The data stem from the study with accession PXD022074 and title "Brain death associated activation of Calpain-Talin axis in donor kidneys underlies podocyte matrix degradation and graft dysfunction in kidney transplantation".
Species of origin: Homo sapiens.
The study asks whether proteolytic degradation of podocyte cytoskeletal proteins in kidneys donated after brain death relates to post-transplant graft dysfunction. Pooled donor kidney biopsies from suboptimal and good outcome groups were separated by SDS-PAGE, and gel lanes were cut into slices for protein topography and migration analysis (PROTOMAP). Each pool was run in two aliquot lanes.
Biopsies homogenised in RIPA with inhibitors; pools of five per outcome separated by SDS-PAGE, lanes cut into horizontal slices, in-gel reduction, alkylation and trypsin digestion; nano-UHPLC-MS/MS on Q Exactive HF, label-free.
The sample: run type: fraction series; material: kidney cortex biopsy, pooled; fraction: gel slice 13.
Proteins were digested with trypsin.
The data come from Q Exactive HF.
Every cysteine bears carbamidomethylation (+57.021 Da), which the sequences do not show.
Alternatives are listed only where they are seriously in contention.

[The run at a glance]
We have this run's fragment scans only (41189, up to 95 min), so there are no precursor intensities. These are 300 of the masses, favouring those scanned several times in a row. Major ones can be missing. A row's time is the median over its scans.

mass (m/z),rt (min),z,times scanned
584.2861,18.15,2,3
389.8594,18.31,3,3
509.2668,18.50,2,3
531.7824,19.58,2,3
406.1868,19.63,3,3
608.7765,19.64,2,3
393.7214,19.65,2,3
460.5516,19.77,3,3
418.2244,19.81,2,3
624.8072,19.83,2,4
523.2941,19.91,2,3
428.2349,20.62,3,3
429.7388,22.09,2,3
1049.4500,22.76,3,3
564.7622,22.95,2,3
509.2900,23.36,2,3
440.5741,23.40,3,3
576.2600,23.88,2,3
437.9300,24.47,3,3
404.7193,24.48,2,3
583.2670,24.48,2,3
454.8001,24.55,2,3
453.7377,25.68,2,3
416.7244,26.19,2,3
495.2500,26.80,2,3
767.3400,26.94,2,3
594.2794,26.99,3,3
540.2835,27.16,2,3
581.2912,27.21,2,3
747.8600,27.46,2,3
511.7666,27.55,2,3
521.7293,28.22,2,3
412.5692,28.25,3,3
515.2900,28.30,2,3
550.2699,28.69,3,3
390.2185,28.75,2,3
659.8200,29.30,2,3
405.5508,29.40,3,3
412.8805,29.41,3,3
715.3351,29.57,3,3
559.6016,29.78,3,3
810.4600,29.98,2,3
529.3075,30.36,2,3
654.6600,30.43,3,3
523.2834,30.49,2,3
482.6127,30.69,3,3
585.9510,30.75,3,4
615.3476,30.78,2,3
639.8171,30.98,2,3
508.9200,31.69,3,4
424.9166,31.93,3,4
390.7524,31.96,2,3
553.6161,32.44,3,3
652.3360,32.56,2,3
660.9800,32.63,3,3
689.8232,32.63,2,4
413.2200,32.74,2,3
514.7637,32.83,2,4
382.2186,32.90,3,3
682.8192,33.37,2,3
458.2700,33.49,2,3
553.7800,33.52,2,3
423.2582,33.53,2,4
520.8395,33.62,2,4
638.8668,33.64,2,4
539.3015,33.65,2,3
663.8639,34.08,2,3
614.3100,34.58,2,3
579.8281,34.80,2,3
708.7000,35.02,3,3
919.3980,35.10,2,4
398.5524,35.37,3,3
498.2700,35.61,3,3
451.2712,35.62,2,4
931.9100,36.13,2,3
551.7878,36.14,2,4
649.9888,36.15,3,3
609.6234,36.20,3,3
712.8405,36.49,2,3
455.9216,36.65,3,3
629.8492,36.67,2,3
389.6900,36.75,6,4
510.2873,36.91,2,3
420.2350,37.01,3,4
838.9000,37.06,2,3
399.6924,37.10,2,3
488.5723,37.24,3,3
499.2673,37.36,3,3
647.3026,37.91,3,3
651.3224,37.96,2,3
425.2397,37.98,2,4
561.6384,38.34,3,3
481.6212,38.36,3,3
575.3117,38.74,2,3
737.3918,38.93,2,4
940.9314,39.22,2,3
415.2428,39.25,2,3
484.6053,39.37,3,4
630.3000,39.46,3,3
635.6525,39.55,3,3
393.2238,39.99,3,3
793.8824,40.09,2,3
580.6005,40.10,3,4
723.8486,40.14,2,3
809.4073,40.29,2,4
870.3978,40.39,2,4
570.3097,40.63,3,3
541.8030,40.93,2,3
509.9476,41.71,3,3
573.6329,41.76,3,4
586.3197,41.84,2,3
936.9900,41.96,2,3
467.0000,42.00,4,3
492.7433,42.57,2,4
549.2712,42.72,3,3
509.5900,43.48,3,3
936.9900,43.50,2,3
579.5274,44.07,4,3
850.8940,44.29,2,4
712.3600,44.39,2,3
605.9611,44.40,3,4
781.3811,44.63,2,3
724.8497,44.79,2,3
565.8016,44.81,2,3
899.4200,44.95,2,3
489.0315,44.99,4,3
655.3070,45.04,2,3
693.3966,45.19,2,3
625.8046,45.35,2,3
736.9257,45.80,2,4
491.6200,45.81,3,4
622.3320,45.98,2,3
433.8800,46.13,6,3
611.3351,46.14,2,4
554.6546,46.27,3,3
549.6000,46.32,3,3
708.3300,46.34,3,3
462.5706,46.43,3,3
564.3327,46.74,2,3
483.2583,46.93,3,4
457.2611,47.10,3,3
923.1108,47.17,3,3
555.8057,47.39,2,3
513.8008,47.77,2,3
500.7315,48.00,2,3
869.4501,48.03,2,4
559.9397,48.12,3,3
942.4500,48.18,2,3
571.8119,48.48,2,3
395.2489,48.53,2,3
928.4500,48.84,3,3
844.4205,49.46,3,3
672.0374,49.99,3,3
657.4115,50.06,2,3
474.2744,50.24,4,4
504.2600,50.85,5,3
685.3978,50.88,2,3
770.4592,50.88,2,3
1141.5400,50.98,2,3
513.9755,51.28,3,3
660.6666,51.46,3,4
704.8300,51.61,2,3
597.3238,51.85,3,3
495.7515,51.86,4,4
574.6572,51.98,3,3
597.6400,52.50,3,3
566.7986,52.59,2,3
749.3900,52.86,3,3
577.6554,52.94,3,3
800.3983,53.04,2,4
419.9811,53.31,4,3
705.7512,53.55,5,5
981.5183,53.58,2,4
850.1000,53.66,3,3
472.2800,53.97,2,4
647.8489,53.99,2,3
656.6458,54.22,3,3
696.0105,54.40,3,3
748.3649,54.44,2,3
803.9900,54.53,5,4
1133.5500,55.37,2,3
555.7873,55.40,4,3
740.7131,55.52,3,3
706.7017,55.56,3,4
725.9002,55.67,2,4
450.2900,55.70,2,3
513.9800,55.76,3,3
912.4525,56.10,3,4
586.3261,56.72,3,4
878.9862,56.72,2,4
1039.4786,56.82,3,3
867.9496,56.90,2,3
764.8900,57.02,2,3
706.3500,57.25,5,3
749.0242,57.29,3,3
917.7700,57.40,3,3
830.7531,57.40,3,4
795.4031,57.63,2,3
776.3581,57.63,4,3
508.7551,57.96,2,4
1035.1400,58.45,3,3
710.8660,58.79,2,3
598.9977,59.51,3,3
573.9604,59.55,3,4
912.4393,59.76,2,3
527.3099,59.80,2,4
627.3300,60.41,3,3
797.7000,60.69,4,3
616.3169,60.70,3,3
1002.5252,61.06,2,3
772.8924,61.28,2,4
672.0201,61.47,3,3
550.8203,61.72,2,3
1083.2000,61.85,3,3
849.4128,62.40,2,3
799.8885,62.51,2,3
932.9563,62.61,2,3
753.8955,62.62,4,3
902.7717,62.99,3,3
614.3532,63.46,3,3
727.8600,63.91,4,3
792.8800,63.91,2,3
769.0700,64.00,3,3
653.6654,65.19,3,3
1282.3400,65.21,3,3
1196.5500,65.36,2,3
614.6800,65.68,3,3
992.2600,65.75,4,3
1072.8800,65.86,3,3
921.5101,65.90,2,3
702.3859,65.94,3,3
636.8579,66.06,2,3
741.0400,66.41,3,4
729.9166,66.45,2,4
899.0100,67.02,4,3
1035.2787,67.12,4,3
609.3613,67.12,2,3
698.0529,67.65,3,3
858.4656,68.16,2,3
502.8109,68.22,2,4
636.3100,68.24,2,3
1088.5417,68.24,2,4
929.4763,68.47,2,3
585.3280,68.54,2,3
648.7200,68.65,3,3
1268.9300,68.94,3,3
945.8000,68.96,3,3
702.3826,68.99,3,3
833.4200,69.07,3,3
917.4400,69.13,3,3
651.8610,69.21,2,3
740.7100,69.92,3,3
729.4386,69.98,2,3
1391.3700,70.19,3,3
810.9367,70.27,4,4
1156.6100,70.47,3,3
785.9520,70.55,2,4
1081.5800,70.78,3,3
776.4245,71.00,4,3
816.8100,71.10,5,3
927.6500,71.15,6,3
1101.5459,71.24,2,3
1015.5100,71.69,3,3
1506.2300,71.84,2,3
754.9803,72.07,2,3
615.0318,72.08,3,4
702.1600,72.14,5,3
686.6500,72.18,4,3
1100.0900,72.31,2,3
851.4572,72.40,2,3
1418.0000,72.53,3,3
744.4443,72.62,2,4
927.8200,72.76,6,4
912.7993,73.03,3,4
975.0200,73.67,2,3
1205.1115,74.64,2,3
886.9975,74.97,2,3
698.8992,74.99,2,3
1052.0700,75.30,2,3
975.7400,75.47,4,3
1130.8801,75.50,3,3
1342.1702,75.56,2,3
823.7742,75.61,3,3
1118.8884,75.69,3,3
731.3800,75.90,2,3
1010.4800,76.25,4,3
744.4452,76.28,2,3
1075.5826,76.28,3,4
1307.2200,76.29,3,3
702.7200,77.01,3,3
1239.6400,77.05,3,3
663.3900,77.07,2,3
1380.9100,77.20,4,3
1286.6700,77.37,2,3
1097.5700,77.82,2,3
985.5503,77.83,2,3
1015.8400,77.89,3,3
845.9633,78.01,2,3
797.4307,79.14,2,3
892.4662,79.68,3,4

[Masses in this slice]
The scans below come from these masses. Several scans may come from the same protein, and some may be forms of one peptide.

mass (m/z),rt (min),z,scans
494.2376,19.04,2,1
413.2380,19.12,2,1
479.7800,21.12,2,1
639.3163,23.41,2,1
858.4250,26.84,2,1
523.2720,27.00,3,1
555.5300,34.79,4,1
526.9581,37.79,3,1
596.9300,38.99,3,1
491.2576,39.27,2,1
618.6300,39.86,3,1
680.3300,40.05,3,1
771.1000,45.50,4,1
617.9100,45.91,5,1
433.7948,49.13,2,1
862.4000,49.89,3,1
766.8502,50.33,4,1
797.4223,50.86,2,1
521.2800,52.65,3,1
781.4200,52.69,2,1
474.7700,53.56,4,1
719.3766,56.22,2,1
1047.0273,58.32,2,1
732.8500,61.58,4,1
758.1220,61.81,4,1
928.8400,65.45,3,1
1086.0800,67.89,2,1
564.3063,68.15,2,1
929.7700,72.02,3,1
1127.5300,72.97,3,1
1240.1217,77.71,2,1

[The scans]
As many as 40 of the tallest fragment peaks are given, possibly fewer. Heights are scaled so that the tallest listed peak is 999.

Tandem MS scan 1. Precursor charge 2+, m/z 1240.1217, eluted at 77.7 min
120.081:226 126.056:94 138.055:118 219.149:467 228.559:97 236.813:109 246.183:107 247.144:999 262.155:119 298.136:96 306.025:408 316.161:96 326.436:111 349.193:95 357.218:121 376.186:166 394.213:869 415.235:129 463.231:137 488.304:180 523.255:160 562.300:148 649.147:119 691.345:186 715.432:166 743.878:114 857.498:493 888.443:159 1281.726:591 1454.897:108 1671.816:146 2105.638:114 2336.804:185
Best match: VFFVESVCDDPDVIAANILEVK
Reliability: fairly confident
Fragment matches: 246.18: y2, 488.30: y4, 715.43: y6, 857.50: y8, 1281.73: y12, 1671.82: y15, 247.14: b2, 394.21: b3, 357.22: y3-H2O, 691.35: b6-H2O, 219.15: a2, 376.19: int. FVE, 523.26: int. FFVE, 120.08: F immonium

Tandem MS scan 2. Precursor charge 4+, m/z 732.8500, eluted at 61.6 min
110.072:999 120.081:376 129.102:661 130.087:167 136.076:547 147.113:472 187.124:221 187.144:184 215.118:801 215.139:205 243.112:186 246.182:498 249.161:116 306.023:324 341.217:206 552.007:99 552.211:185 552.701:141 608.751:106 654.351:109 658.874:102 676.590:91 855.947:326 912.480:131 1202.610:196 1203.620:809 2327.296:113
Best match: CDTYATEFDLEAEEYVPLPKGDVHK as its M+2 isotope
Reliability: tentative
Fragment matches: 147.11: y1, 855.95: y15++, 912.48: y16++, 129.10: y1-H2O, 130.09: y1-NH3, 110.07: H immonium, 120.08: F immonium, 136.08: Y immonium

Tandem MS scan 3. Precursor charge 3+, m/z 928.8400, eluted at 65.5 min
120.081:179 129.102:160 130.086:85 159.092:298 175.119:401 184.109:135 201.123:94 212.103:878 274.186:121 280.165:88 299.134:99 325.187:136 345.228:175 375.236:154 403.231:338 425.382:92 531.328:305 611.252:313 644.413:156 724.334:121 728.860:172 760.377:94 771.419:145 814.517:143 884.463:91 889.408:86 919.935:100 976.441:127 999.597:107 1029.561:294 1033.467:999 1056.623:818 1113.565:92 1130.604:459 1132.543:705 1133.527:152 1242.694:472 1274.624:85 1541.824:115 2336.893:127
Best match: TLELRETSVTPSNLWGGQGLLGVSIR as its M+1 isotope
Reliability: fairly confident
Fragment matches: 175.12: y1, 375.24: y3, 531.33: y5, 644.41: y6, 814.52: y8, 999.60: y10, 1056.62: y11, 1242.69: y12, 1029.56: b9, 1130.60: b10, 1541.82: b14, 771.42: b14++, 884.46: b16-NH3++, 201.12: int. VT, 299.13: int. PSN, 159.09: W immonium

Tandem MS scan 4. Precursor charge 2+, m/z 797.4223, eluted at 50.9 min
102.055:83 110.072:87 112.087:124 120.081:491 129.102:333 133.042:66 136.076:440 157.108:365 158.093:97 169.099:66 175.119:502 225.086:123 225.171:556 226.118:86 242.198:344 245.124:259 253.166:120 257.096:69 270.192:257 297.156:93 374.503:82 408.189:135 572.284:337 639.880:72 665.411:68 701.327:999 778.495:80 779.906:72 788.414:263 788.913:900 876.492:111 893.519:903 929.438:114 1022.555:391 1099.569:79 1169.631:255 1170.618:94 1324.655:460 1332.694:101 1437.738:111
Best match: RIPQAVIDEFYSR
Reliability: confident
Fragment matches: 175.12: y1, 572.28: y4, 701.33: y5, 929.44: y7, 1324.66: y11, 1437.74: y12, 270.19: b2, 665.41: b6, 778.50: b7, 893.52: b8, 1022.56: b9, 1169.63: b10, 1332.69: b11, 157.11: y1-H2O, 158.09: y1-NH3, 245.12: y2-NH3, 408.19: y3-NH3, 253.17: b2-NH3, 876.49: b8-NH3, 242.20: a2, 788.41: prec-H2O++, 788.91: prec-NH3++, 226.12: int. PQ, 297.16: int. PQA, 102.06: E immonium, 112.09: R-NH3 immonium, 120.08: F immonium, 136.08: Y immonium

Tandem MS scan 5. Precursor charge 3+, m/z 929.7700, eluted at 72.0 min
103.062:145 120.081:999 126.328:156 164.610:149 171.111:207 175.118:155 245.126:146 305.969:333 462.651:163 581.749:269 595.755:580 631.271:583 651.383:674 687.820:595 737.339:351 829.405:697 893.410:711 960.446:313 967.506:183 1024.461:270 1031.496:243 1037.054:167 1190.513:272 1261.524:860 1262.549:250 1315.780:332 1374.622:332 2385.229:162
Best match: AVLDYHDDNFAIVFAAMGVNM(ox)ETAR as its M+1 isotope
Reliability: fairly confident
Fragment matches: 175.12: y1, 893.41: y8, 1024.46: y9, 171.11: b2, 1190.51: b10, 595.76: b10++, 1261.52: b11, 631.27: b11++, 1374.62: b12, 687.82: b12++, 737.34: b13++, 829.41: y8-CH4SO, 960.45: y9-CH4SO, 1262.55: b23-NH3++, 120.08: F immonium

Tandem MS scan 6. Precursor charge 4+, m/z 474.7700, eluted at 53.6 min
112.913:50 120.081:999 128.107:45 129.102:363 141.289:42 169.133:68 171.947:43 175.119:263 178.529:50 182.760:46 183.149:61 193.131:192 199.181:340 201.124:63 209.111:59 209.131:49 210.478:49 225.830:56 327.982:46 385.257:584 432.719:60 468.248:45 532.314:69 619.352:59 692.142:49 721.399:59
Best match: none found

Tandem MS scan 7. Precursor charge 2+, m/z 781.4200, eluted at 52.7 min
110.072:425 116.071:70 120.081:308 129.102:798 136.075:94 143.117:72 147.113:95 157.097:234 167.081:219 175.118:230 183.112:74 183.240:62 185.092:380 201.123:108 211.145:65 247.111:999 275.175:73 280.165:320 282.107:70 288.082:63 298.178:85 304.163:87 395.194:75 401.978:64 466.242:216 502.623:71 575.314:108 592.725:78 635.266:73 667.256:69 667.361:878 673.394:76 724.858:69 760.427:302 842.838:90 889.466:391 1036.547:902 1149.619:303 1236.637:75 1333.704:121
Best match: LDPSIFESLQKER
Reliability: fairly confident
Fragment matches: 175.12: y1, 304.16: y2, 673.39: y5, 760.43: y6, 889.47: y7, 1036.55: y8, 1149.62: y9, 575.31: y9++, 1236.64: y10, 1333.70: y11, 667.36: y11++, 724.86: y12++, 395.19: b4-H2O, 201.12: a2, 298.18: a3, 157.10: int. PS-CO, 167.08: int. PS-H2O, 185.09: int. PS, 120.08: F immonium

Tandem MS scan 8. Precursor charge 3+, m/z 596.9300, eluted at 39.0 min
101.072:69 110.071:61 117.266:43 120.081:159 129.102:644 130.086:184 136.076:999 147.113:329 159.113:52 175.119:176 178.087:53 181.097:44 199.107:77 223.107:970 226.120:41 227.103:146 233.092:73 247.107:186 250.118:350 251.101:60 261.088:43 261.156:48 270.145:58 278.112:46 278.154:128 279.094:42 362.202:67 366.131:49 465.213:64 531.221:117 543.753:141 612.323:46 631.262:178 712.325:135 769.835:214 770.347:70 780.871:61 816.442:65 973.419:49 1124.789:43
Best match: SYDFFRHDNEEAMK
Reliability: fairly confident
Fragment matches: 147.11: y1, 278.15: y2, 973.42: y8, 712.33: y11++, 769.84: y12++, 251.10: b2, 366.13: b3, 129.10: y1-H2O, 130.09: y1-NH3, 233.09: b2-H2O, 223.11: a2, 110.07: H immonium, 120.08: F immonium, 136.08: Y immonium

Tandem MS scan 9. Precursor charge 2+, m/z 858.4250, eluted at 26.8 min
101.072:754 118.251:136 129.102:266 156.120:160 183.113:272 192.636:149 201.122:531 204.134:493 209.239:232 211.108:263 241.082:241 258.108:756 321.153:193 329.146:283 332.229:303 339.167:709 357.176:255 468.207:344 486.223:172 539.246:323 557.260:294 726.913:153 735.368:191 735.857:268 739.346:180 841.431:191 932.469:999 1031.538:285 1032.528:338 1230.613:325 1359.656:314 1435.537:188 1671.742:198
Best match: EVQEAQVNEEEVKGK
Reliability: confident
Fragment matches: 204.13: y2, 332.23: y3, 932.47: y8, 1031.54: y9, 1230.61: y11, 1359.66: y12, 357.18: b3, 486.22: b4, 557.26: b5, 129.10: y1-H2O, 735.37: y13-H2O++, 735.86: y13-NH3++, 211.11: b2-H2O, 339.17: b3-H2O, 468.21: b4-H2O, 539.25: b5-H2O, 201.12: a2, 258.11: int. QE, 329.15: int. QEA, 101.07: Q immonium

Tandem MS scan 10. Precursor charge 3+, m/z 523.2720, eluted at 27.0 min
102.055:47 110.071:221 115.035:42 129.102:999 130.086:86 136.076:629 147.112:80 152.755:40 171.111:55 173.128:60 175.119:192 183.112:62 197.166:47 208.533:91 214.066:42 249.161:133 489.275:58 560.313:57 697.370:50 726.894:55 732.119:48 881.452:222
Best match: KLGVECPSHASINR
Reliability: fairly confident
Fragment matches: 175.12: y1, 489.28: y4, 560.31: y5, 697.37: y6, 881.45: y8, 102.06: E immonium, 110.07: H immonium

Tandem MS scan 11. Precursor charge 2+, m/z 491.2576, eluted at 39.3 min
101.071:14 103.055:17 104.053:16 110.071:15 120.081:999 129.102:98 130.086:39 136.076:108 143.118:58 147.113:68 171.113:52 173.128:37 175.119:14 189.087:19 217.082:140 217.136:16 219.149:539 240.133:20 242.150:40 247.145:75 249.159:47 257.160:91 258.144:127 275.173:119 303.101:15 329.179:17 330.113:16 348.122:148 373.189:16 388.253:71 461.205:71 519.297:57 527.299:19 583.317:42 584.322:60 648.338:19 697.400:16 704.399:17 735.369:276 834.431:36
Best match: FVSEMLQK
Reliability: confident
Fragment matches: 147.11: y1, 275.17: y2, 388.25: y3, 519.30: y4, 648.34: y5, 735.37: y6, 834.43: y7, 247.15: b2, 129.10: y1-H2O, 130.09: y1-NH3, 257.16: y2-H2O, 258.14: y2-NH3, 219.15: a2, 189.09: int. SE-CO, 217.08: int. SE, 242.15: int. LQ, 330.11: int. SEM-H2O, 348.12: int. SEM, 373.19: int. MLQ, 461.21: int. SEML, 101.07: Q immonium, 104.05: M immonium, 120.08: F immonium

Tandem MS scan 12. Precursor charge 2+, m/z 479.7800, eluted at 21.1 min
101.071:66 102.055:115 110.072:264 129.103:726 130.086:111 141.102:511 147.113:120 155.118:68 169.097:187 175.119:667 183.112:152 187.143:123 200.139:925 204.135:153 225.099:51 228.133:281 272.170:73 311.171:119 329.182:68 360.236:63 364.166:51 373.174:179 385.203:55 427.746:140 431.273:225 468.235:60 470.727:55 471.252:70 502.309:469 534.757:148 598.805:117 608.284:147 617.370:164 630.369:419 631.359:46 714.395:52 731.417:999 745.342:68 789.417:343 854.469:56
Best match: NLTQAAGKR
Reliability: fairly confident
Fragment matches: 175.12: y1, 360.24: y3, 431.27: y4, 502.31: y5, 630.37: y6, 731.42: y7, 228.13: b2, 329.18: b3, 714.40: y7-NH3, 311.17: b3-H2O, 200.14: a2, 101.07: Q immonium

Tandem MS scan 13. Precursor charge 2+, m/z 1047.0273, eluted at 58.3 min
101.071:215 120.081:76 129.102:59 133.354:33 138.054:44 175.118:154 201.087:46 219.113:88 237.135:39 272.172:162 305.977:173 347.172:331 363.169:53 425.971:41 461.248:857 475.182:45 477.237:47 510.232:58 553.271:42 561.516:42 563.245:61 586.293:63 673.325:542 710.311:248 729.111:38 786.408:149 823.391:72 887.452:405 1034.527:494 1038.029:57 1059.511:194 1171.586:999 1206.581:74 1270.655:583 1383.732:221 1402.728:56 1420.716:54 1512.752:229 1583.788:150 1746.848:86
Best match: FAQYAEIVHFTLPDGTQR
Reliability: confident
Fragment matches: 175.12: y1, 461.25: y4, 673.33: y6, 786.41: y7, 887.45: y8, 1034.53: y9, 1171.59: y10, 586.29: y10++, 1270.66: y11, 1383.73: y12, 1512.75: y13, 1583.79: y14, 1746.85: y15, 219.11: b2, 347.17: b3, 510.23: b4, 710.31: b6, 823.39: b7, 1059.51: b9, 1206.58: b10, 1420.72: b12, 1402.73: b12-H2O, 1038.03: prec-H2O++, 201.09: int. AE, 237.14: int. VH, 101.07: Q immonium, 120.08: F immonium

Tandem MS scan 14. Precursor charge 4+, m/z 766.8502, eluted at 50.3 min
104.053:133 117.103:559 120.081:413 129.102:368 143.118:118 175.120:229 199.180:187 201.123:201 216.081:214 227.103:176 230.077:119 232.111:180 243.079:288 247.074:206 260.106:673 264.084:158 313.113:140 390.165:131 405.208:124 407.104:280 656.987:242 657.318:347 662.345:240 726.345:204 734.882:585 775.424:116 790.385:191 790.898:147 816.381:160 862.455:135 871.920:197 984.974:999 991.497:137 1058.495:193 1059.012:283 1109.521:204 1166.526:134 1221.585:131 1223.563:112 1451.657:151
Best match: VCMDLNDTFPEYKETTEESIKETER
Reliability: confident
Fragment matches: 175.12: y1, 405.21: y3, 662.35: y5, 775.42: y6, 862.46: y7, 991.50: y8, 1221.59: y10, 1451.66: y12, 726.35: y12++, 790.39: y13++, 871.92: y14++, 984.97: y16++, 656.99: y16+++, 1058.50: y17++, 1166.53: y19++, 1223.56: y20++, 260.11: b2, 232.11: a2, 201.12: int. SI, 227.10: int. PE, 230.08: int. ND, 247.07: int. MD, 390.17: int. PEY, 407.10: int. CMD, 104.05: M immonium, 120.08: F immonium, 657.32: y16+++ iso1

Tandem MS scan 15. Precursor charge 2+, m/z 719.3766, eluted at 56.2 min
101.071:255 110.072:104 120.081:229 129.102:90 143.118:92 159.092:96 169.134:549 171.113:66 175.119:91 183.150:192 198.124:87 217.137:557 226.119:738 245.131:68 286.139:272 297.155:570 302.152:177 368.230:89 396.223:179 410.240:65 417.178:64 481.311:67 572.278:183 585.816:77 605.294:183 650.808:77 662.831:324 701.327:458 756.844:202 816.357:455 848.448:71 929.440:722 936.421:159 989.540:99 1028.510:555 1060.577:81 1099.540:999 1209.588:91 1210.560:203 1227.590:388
Against scan 4, the neutral mass is about 156.09 Da lighter. The peaks in common include scan 4's y1, y4, y5 and y7.
Best match: IPQAVIDEFYSR
Reliability: fairly confident
Fragment matches: 175.12: y1, 572.28: y4, 701.33: y5, 816.36: y6, 929.44: y7, 1028.51: y8, 1099.54: y9, 1227.59: y10, 662.83: y11++, 410.24: b4, 1209.59: y10-H2O, 1210.56: y10-NH3, 605.29: y10-H2O++, 848.45: b8-H2O, 183.15: a2, 143.12: int. AV-CO, 171.11: int. AV, 198.12: int. PQ-CO, 226.12: int. PQ, 297.16: int. PQA, 396.22: int. PQAV, 101.07: Q immonium, 120.08: F immonium

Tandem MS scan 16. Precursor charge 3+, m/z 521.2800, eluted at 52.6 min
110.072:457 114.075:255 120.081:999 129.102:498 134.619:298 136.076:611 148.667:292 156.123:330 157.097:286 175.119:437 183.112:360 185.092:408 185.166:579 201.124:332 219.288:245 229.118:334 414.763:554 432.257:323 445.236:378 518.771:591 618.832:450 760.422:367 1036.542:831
Best match: LDPSIFESLQKER
Reliability: confident
Fragment matches: 175.12: y1, 432.26: y3, 445.24: y7++, 1036.54: y8, 518.77: y8++, 618.83: y10++, 229.12: b2, 201.12: a2, 157.10: int. PS-CO, 185.09: int. PS, 120.08: F immonium

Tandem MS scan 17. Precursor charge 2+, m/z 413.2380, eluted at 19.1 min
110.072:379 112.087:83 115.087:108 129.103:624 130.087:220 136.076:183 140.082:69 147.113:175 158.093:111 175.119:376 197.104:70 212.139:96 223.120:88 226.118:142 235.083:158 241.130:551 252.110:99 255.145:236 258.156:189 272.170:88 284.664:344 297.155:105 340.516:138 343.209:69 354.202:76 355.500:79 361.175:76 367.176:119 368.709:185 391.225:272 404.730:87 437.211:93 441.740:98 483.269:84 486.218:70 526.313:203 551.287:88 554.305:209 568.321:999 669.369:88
Best match: TRPQAPR
Reliability: confident
Fragment matches: 175.12: y1, 272.17: y2, 343.21: y3, 568.32: y5, 284.66: y5++, 258.16: b2, 483.27: b4, 554.31: b5, 158.09: y1-NH3, 255.15: y2-NH3, 354.20: y6-NH3++, 241.13: b2-NH3, 526.31: a5, 404.73: prec-NH3++, 226.12: int. PQ, 297.16: int. PQA, 112.09: R-NH3 immonium

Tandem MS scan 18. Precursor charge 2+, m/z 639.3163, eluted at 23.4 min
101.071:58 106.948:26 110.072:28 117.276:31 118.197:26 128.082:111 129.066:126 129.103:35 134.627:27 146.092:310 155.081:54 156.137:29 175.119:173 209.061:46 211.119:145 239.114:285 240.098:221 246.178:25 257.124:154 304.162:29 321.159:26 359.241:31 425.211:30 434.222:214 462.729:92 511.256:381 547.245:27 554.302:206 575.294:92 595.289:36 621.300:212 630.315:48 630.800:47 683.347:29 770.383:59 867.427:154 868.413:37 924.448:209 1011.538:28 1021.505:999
Best match: QQPGPSEHIER
Reliability: confident
Fragment matches: 175.12: y1, 304.16: y2, 554.30: y4, 683.35: y5, 770.38: y6, 867.43: y7, 434.22: y7++, 924.45: y8, 462.73: y8++, 1021.51: y9, 511.26: y9++, 575.29: y10++, 257.12: b2, 595.29: b6, 425.21: y7-H2O++, 239.11: b2-H2O, 240.10: b2-NH3, 101.07: a1, 630.32: prec-H2O++, 630.80: prec-NH3++, 155.08: int. PG, 110.07: H immonium

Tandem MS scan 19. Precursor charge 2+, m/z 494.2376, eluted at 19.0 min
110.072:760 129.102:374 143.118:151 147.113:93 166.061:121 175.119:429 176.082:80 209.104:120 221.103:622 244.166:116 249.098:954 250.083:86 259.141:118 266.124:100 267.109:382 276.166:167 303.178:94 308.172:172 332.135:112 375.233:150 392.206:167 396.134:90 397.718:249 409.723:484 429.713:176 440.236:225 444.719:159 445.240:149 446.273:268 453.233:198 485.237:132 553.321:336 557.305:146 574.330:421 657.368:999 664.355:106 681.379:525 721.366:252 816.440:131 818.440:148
Best match: EHM(ox)QAVTR
Reliability: confident
Fragment matches: 175.12: y1, 276.17: y2, 375.23: y3, 446.27: y4, 574.33: y5, 721.37: y6, 429.71: y7++, 267.11: b2, 259.14: y2-NH3, 557.31: y5-NH3, 657.37: y6-CH4SO, 397.72: y7-CH4SO++, 249.10: b2-H2O, 396.13: b3-H2O, 485.24: prec-H2O++, 110.07: H immonium
Likely co-fragmented peptide: VAHQLHQR, charge 2, m/z 494.78; its peaks: 303.18: y2, 308.17: b3, 440.24: y3, 553.32: y4, 681.38: y5, 818.44: y6

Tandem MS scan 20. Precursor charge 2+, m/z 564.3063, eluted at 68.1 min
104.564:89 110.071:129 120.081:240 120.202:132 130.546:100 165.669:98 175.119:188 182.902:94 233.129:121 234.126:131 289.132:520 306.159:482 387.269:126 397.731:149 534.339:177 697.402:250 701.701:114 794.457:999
Best match: WFPYFLVR
Reliability: confident
Fragment matches: 175.12: y1, 387.27: y3, 534.34: y4, 697.40: y5, 794.46: y6, 397.73: y6++, 306.16: a2, 120.08: F immonium

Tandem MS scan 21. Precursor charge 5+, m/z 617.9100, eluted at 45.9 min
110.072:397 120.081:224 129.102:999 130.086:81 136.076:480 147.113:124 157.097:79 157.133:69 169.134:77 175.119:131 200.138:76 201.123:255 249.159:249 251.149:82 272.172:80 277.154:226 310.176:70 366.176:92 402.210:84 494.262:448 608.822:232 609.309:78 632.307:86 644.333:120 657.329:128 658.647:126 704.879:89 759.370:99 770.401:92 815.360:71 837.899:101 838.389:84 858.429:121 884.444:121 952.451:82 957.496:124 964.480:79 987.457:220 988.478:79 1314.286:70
Best match: DLHIQSHISEN(deam)RDEVEAVKNLYPSYK
Reliability: tentative
Next best: DLHIQSHISENRDEVEAVKNLYPSYK as its M+1 isotope (doubtful); DLHIQ(deam)SHISENRDEVEAVKNLYPSYK (doubtful)
The extra dalton could be deamidation or an isotope peak.
Fragment matches under the best match: 147.11: y1, 310.18: y2, 494.26: y4, 657.33: y5, 770.40: y6, 884.44: y7, 366.18: b3, 838.39: b14++, 952.45: b16++, 129.10: y1-H2O, 130.09: y1-NH3, 201.12: a2, 110.07: H immonium, 136.08: Y immonium

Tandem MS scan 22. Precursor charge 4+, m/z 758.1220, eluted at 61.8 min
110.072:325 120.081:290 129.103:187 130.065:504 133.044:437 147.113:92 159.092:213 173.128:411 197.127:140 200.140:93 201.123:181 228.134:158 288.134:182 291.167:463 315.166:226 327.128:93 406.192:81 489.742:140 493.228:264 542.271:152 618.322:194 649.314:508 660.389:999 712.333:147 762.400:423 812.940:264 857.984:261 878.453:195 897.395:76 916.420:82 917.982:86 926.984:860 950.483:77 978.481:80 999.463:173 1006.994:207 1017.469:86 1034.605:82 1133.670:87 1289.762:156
Best match: GTFVHSTWTCPMEVLRDHLLGVSDSGK
Reliability: fairly confident
Fragment matches: 147.11: y1, 291.17: y3, 406.19: y4, 493.23: y5, 649.31: y7, 762.40: y8, 812.94: y15++, 878.45: y16++, 926.98: y17++, 618.32: y17+++, 1006.99: y18++, 542.27: b5, 916.42: b8, 1017.47: b9, 129.10: y1-H2O, 917.98: y17-H2O++, 288.13: b3-H2O, 712.33: b7-H2O, 999.46: b9-H2O, 110.07: H immonium, 120.08: F immonium, 133.04: C(cam) immonium, 159.09: W immonium

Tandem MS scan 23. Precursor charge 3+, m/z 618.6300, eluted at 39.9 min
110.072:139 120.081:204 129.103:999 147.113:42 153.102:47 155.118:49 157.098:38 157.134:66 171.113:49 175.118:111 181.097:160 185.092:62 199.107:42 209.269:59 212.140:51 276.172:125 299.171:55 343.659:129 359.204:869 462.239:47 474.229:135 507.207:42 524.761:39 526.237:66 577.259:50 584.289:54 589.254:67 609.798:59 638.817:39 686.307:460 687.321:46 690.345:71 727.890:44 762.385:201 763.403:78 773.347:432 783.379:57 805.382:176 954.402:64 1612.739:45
Best match: NGKYDLDFKSPDDP(ox)AR
Reliability: leaning
Fragment matches: 175.12: y1, 359.20: y3, 474.23: y4, 589.25: y5, 686.31: y6, 343.66: y6++, 773.35: y7, 524.76: y9++, 638.82: y11++, 687.32: y12-H2O++, 157.10: int. SP-CO, 185.09: int. SP, 276.17: int. FK, 507.21: int. YDLD, 120.08: F immonium

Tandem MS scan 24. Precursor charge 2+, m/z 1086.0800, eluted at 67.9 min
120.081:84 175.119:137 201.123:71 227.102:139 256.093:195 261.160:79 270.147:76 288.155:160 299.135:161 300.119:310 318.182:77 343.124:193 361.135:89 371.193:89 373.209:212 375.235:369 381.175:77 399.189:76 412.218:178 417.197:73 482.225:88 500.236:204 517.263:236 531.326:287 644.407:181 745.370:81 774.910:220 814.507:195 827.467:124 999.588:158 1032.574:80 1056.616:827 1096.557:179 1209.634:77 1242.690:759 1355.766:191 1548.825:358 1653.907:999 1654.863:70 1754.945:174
Best match: ETSVTPSNLWGGQGLLGVSIR
Reliability: confident
Fragment matches: 175.12: y1, 375.24: y3, 531.33: y5, 644.41: y6, 814.51: y8, 999.59: y10, 1056.62: y11, 1242.69: y12, 1355.77: y13, 1653.91: y16, 827.47: y16++, 1754.95: y17, 417.20: b4, 300.12: b3-H2O, 399.19: b4-H2O, 500.24: b5-H2O, 201.12: int. VT, 270.15: int. TSV-H2O, 288.16: int. TSV, 299.14: int. PSN, 412.22: int. PSNL

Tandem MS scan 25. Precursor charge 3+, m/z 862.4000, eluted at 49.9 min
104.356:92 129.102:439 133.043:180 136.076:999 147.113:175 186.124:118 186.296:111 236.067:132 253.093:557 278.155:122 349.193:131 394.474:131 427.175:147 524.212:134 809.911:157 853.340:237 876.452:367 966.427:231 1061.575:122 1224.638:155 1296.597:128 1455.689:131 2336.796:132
Best match: DHGDVSNQLYACYAIGKDVQ(deam)AMK as its M+1 isotope
Reliability: leaning
Next best: DHGDVSNQLYACYAIGKDVQAMK as its M+2 isotope (doubtful)
The extra dalton could be deamidation or an isotope peak.
Fragment matches under the best match: 147.11: y1, 278.16: y2, 349.19: y3, 1061.58: y10, 1224.64: y11, 1455.69: y13, 253.09: b2, 524.21: b5, 853.34: b8, 427.18: b8++, 966.43: b9, 129.10: y1-H2O, 186.12: int. GK, 133.04: C(cam) immonium, 136.08: Y immonium

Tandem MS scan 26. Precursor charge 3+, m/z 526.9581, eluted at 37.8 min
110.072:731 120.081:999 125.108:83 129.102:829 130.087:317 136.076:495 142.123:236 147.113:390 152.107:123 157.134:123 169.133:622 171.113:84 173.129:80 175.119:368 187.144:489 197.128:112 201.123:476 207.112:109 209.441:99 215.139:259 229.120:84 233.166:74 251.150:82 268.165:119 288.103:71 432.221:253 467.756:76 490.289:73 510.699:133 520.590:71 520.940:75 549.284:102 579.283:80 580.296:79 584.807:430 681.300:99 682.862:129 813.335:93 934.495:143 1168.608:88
Best match: LTPVAYGCKVETIK
Reliability: fairly confident
Fragment matches: 147.11: y1, 490.29: y4, 934.50: y8, 467.76: y8++, 549.28: y9++, 1168.61: y10, 584.81: y10++, 682.86: y12++, 215.14: b2, 129.10: y1-H2O, 130.09: y1-NH3, 197.13: b2-H2O, 187.14: a2, 268.17: int. PVA, 136.08: Y immonium

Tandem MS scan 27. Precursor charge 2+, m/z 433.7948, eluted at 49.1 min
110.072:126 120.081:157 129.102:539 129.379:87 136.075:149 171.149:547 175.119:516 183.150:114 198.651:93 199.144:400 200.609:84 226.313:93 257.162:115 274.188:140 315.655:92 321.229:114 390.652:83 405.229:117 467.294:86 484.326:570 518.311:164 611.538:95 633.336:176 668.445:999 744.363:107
Best match: VVALPLVR
Reliability: confident
Fragment matches: 175.12: y1, 274.19: y2, 484.33: y4, 668.45: y6, 199.14: b2, 257.16: y2-NH3, 467.29: y4-NH3, 171.15: a2

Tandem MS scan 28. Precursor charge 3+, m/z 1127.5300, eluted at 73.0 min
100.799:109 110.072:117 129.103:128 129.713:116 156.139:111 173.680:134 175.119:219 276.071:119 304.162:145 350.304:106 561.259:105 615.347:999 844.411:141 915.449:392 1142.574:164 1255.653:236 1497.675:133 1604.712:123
Best match: FFKSDFEQN(deam)GTMGNVCLFLNLANDPTIER as its M+2 isotope
Reliability: leaning
Next best: FFKSDFEQNGTMGN(deam)VCLFLNLANDPTIER as its M+2 isotope (doubtful); FFKSDFEQNGTMGNVCLFLNLANDPTIER as its M+3 isotope (doubtful)
The extra dalton could be deamidation or an isotope peak.
Fragment matches under the best match: 175.12: y1, 304.16: y2, 615.35: y5, 844.41: y7, 915.45: y8, 1142.57: y10, 1255.65: y11

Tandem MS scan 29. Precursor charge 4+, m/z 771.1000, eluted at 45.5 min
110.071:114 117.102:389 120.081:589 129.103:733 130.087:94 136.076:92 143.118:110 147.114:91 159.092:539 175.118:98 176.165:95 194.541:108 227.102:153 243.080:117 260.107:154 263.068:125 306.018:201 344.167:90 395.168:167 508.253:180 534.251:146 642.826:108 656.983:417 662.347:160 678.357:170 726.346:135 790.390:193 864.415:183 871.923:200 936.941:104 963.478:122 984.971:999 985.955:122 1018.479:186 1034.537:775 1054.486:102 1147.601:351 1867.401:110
Best match: VCM(ox)DLNDTFPEYKETTEESIKETER as its M+1 isotope
Reliability: leaning
Next best: VCM(ox)DLN(deam)DTFPEYKETTEESIKETER (doubtful)
The extra dalton could be deamidation or an isotope peak.
Fragment matches under the best match: 175.12: y1, 534.25: y4, 662.35: y5, 726.35: y12++, 790.39: y13++, 871.92: y14++, 984.97: y16++, 656.98: y16+++, 260.11: b2, 120.08: F immonium, 136.08: Y immonium

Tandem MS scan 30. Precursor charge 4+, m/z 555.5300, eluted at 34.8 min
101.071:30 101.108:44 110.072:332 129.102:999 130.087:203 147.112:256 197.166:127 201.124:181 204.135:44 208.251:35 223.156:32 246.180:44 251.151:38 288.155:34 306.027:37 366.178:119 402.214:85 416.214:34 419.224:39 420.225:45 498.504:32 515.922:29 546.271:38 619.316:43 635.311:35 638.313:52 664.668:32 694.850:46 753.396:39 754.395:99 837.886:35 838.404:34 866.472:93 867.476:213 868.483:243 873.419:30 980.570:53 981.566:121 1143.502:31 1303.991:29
Best match: DLHIQSHISENRDEVEAVK
Reliability: fairly confident
Fragment matches: 147.11: y1, 246.18: y2, 638.31: y11++, 694.85: y12++, 498.50: y17++++, 366.18: b3, 416.21: b7++, 515.92: b13+++, 837.89: b14++, 129.10: y1-H2O, 130.09: y1-NH3, 201.12: a2, 101.07: Q immonium, 101.11: K immonium, 110.07: H immonium

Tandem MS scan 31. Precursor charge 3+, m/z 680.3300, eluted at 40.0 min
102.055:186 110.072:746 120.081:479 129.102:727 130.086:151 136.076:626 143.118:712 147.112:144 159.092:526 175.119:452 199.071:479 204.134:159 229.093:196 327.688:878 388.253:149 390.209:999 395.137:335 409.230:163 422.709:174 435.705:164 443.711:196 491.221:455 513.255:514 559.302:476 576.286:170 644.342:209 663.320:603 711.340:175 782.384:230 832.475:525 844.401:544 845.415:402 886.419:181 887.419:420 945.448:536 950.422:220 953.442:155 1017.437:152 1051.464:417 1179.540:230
Best match: KDHGDVSNQLYACYAIGK
Reliability: fairly confident
Fragment matches: 147.11: y1, 204.13: y2, 388.25: y4, 711.34: y6, 782.38: y7, 945.45: y8, 491.22: b9++, 129.10: y1-H2O, 130.09: y1-NH3, 395.14: int. YAC, 110.07: H immonium, 136.08: Y immonium

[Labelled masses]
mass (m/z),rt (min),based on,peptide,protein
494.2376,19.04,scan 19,EHM(ox)QAVTR,ATP6V1B1
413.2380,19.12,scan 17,TRPQAPR,LNPK
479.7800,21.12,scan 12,NLTQAAGKR,DPH2
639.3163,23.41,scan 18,QQPGPSEHIER,VASP
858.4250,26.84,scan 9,EVQEAQVNEEEVKGK,RASSF8
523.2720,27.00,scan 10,KLGVECPSHASINR,TUBAL3
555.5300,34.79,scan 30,DLHIQSHISENRDEVEAVK,GDA
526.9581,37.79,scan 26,LTPVAYGCKVETIK,PFKFB2
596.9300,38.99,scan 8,SYDFFRHDNEEAMK,PFKFB2
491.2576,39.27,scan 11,FVSEMLQK,GDA
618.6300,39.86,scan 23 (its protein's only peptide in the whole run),NGKYDLDFKSPDDP(ox)AR (uncertain),"ENO3, if the peptide is right (rests on one peptide)"
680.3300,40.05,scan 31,KDHGDVSNQLYACYAIGK,ATP6V1B1
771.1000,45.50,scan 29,VCM(ox)DLNDTFPEYKETTEESIKETER as its M+1 isotope (uncertain),GDA
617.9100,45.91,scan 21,DLHIQSHISEN(deam)RDEVEAVKNLYPSYK (uncertain),GDA
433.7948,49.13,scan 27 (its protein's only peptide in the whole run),VVALPLVR,PLIN5 (rests on one peptide)
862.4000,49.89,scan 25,DHGDVSNQLYACYAIGKDVQ(deam)AMK as its M+1 isotope (uncertain),ATP6V1B1
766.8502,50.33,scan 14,VCMDLNDTFPEYKETTEESIKETER,GDA
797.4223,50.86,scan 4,RIPQAVIDEFYSR,ATP6V1B1
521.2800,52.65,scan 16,LDPSIFESLQKER,RUVBL1
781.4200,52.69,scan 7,LDPSIFESLQKER,RUVBL1
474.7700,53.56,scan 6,not assigned,-
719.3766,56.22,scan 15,IPQAVIDEFYSR,ATP6V1B1
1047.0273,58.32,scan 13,FAQYAEIVHFTLPDGTQR,ATP6V1B1
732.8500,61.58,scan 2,CDTYATEFDLEAEEYVPLPKGDVHK as its M+2 isotope (uncertain),"RUVBL1, if the peptide is right"
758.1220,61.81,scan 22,GTFVHSTWTCPMEVLRDHLLGVSDSGK,GDA
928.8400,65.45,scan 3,TLELRETSVTPSNLWGGQGLLGVSIR as its M+1 isotope,GORASP2
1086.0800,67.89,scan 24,ETSVTPSNLWGGQGLLGVSIR,GORASP2
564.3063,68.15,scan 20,WFPYFLVR,TMT1A
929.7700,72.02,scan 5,AVLDYHDDNFAIVFAAMGVNM(ox)ETAR as its M+1 isotope,ATP6V1B1
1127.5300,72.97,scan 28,FFKSDFEQN(deam)GTMGNVCLFLNLANDPTIER as its M+2 isotope (uncertain),ATP6V1B1
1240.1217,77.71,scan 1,VFFVESVCDDPDVIAANILEVK,PFKFB2

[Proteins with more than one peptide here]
- Scans 1, 8 and 26: 3 peptides of 6-phosphofructo-2-kinase/fructose-2,6-bisphosphatase 2 (PFKFB2, O60825). These scans cover residues 87-100, 151-172 and 423-436 of its 505 residues.
- Scans 3 and 24: 2 peptides of Golgi reassembly-stacking protein 2 (GORASP2, Q9H8Y8). These scans cover residues 76-101 of its 452 residues.
- Scans 4, 5, 13, 15, 19, 25, 28 and 31: 8 peptides of V-type proton ATPase subunit B, kidney isoform (ATP6V1B1, P15313). These scans cover residues 24-31, 59-76, 212-265, 407-430 and 488-500 of its 513 residues.
- Scans 11, 14, 21, 22, 29 and 30: 5 peptides of Guanine deaminase (GDA, Q9Y2T3). These scans cover residues 15-41, 169-201 and 234-259 of its 454 residues.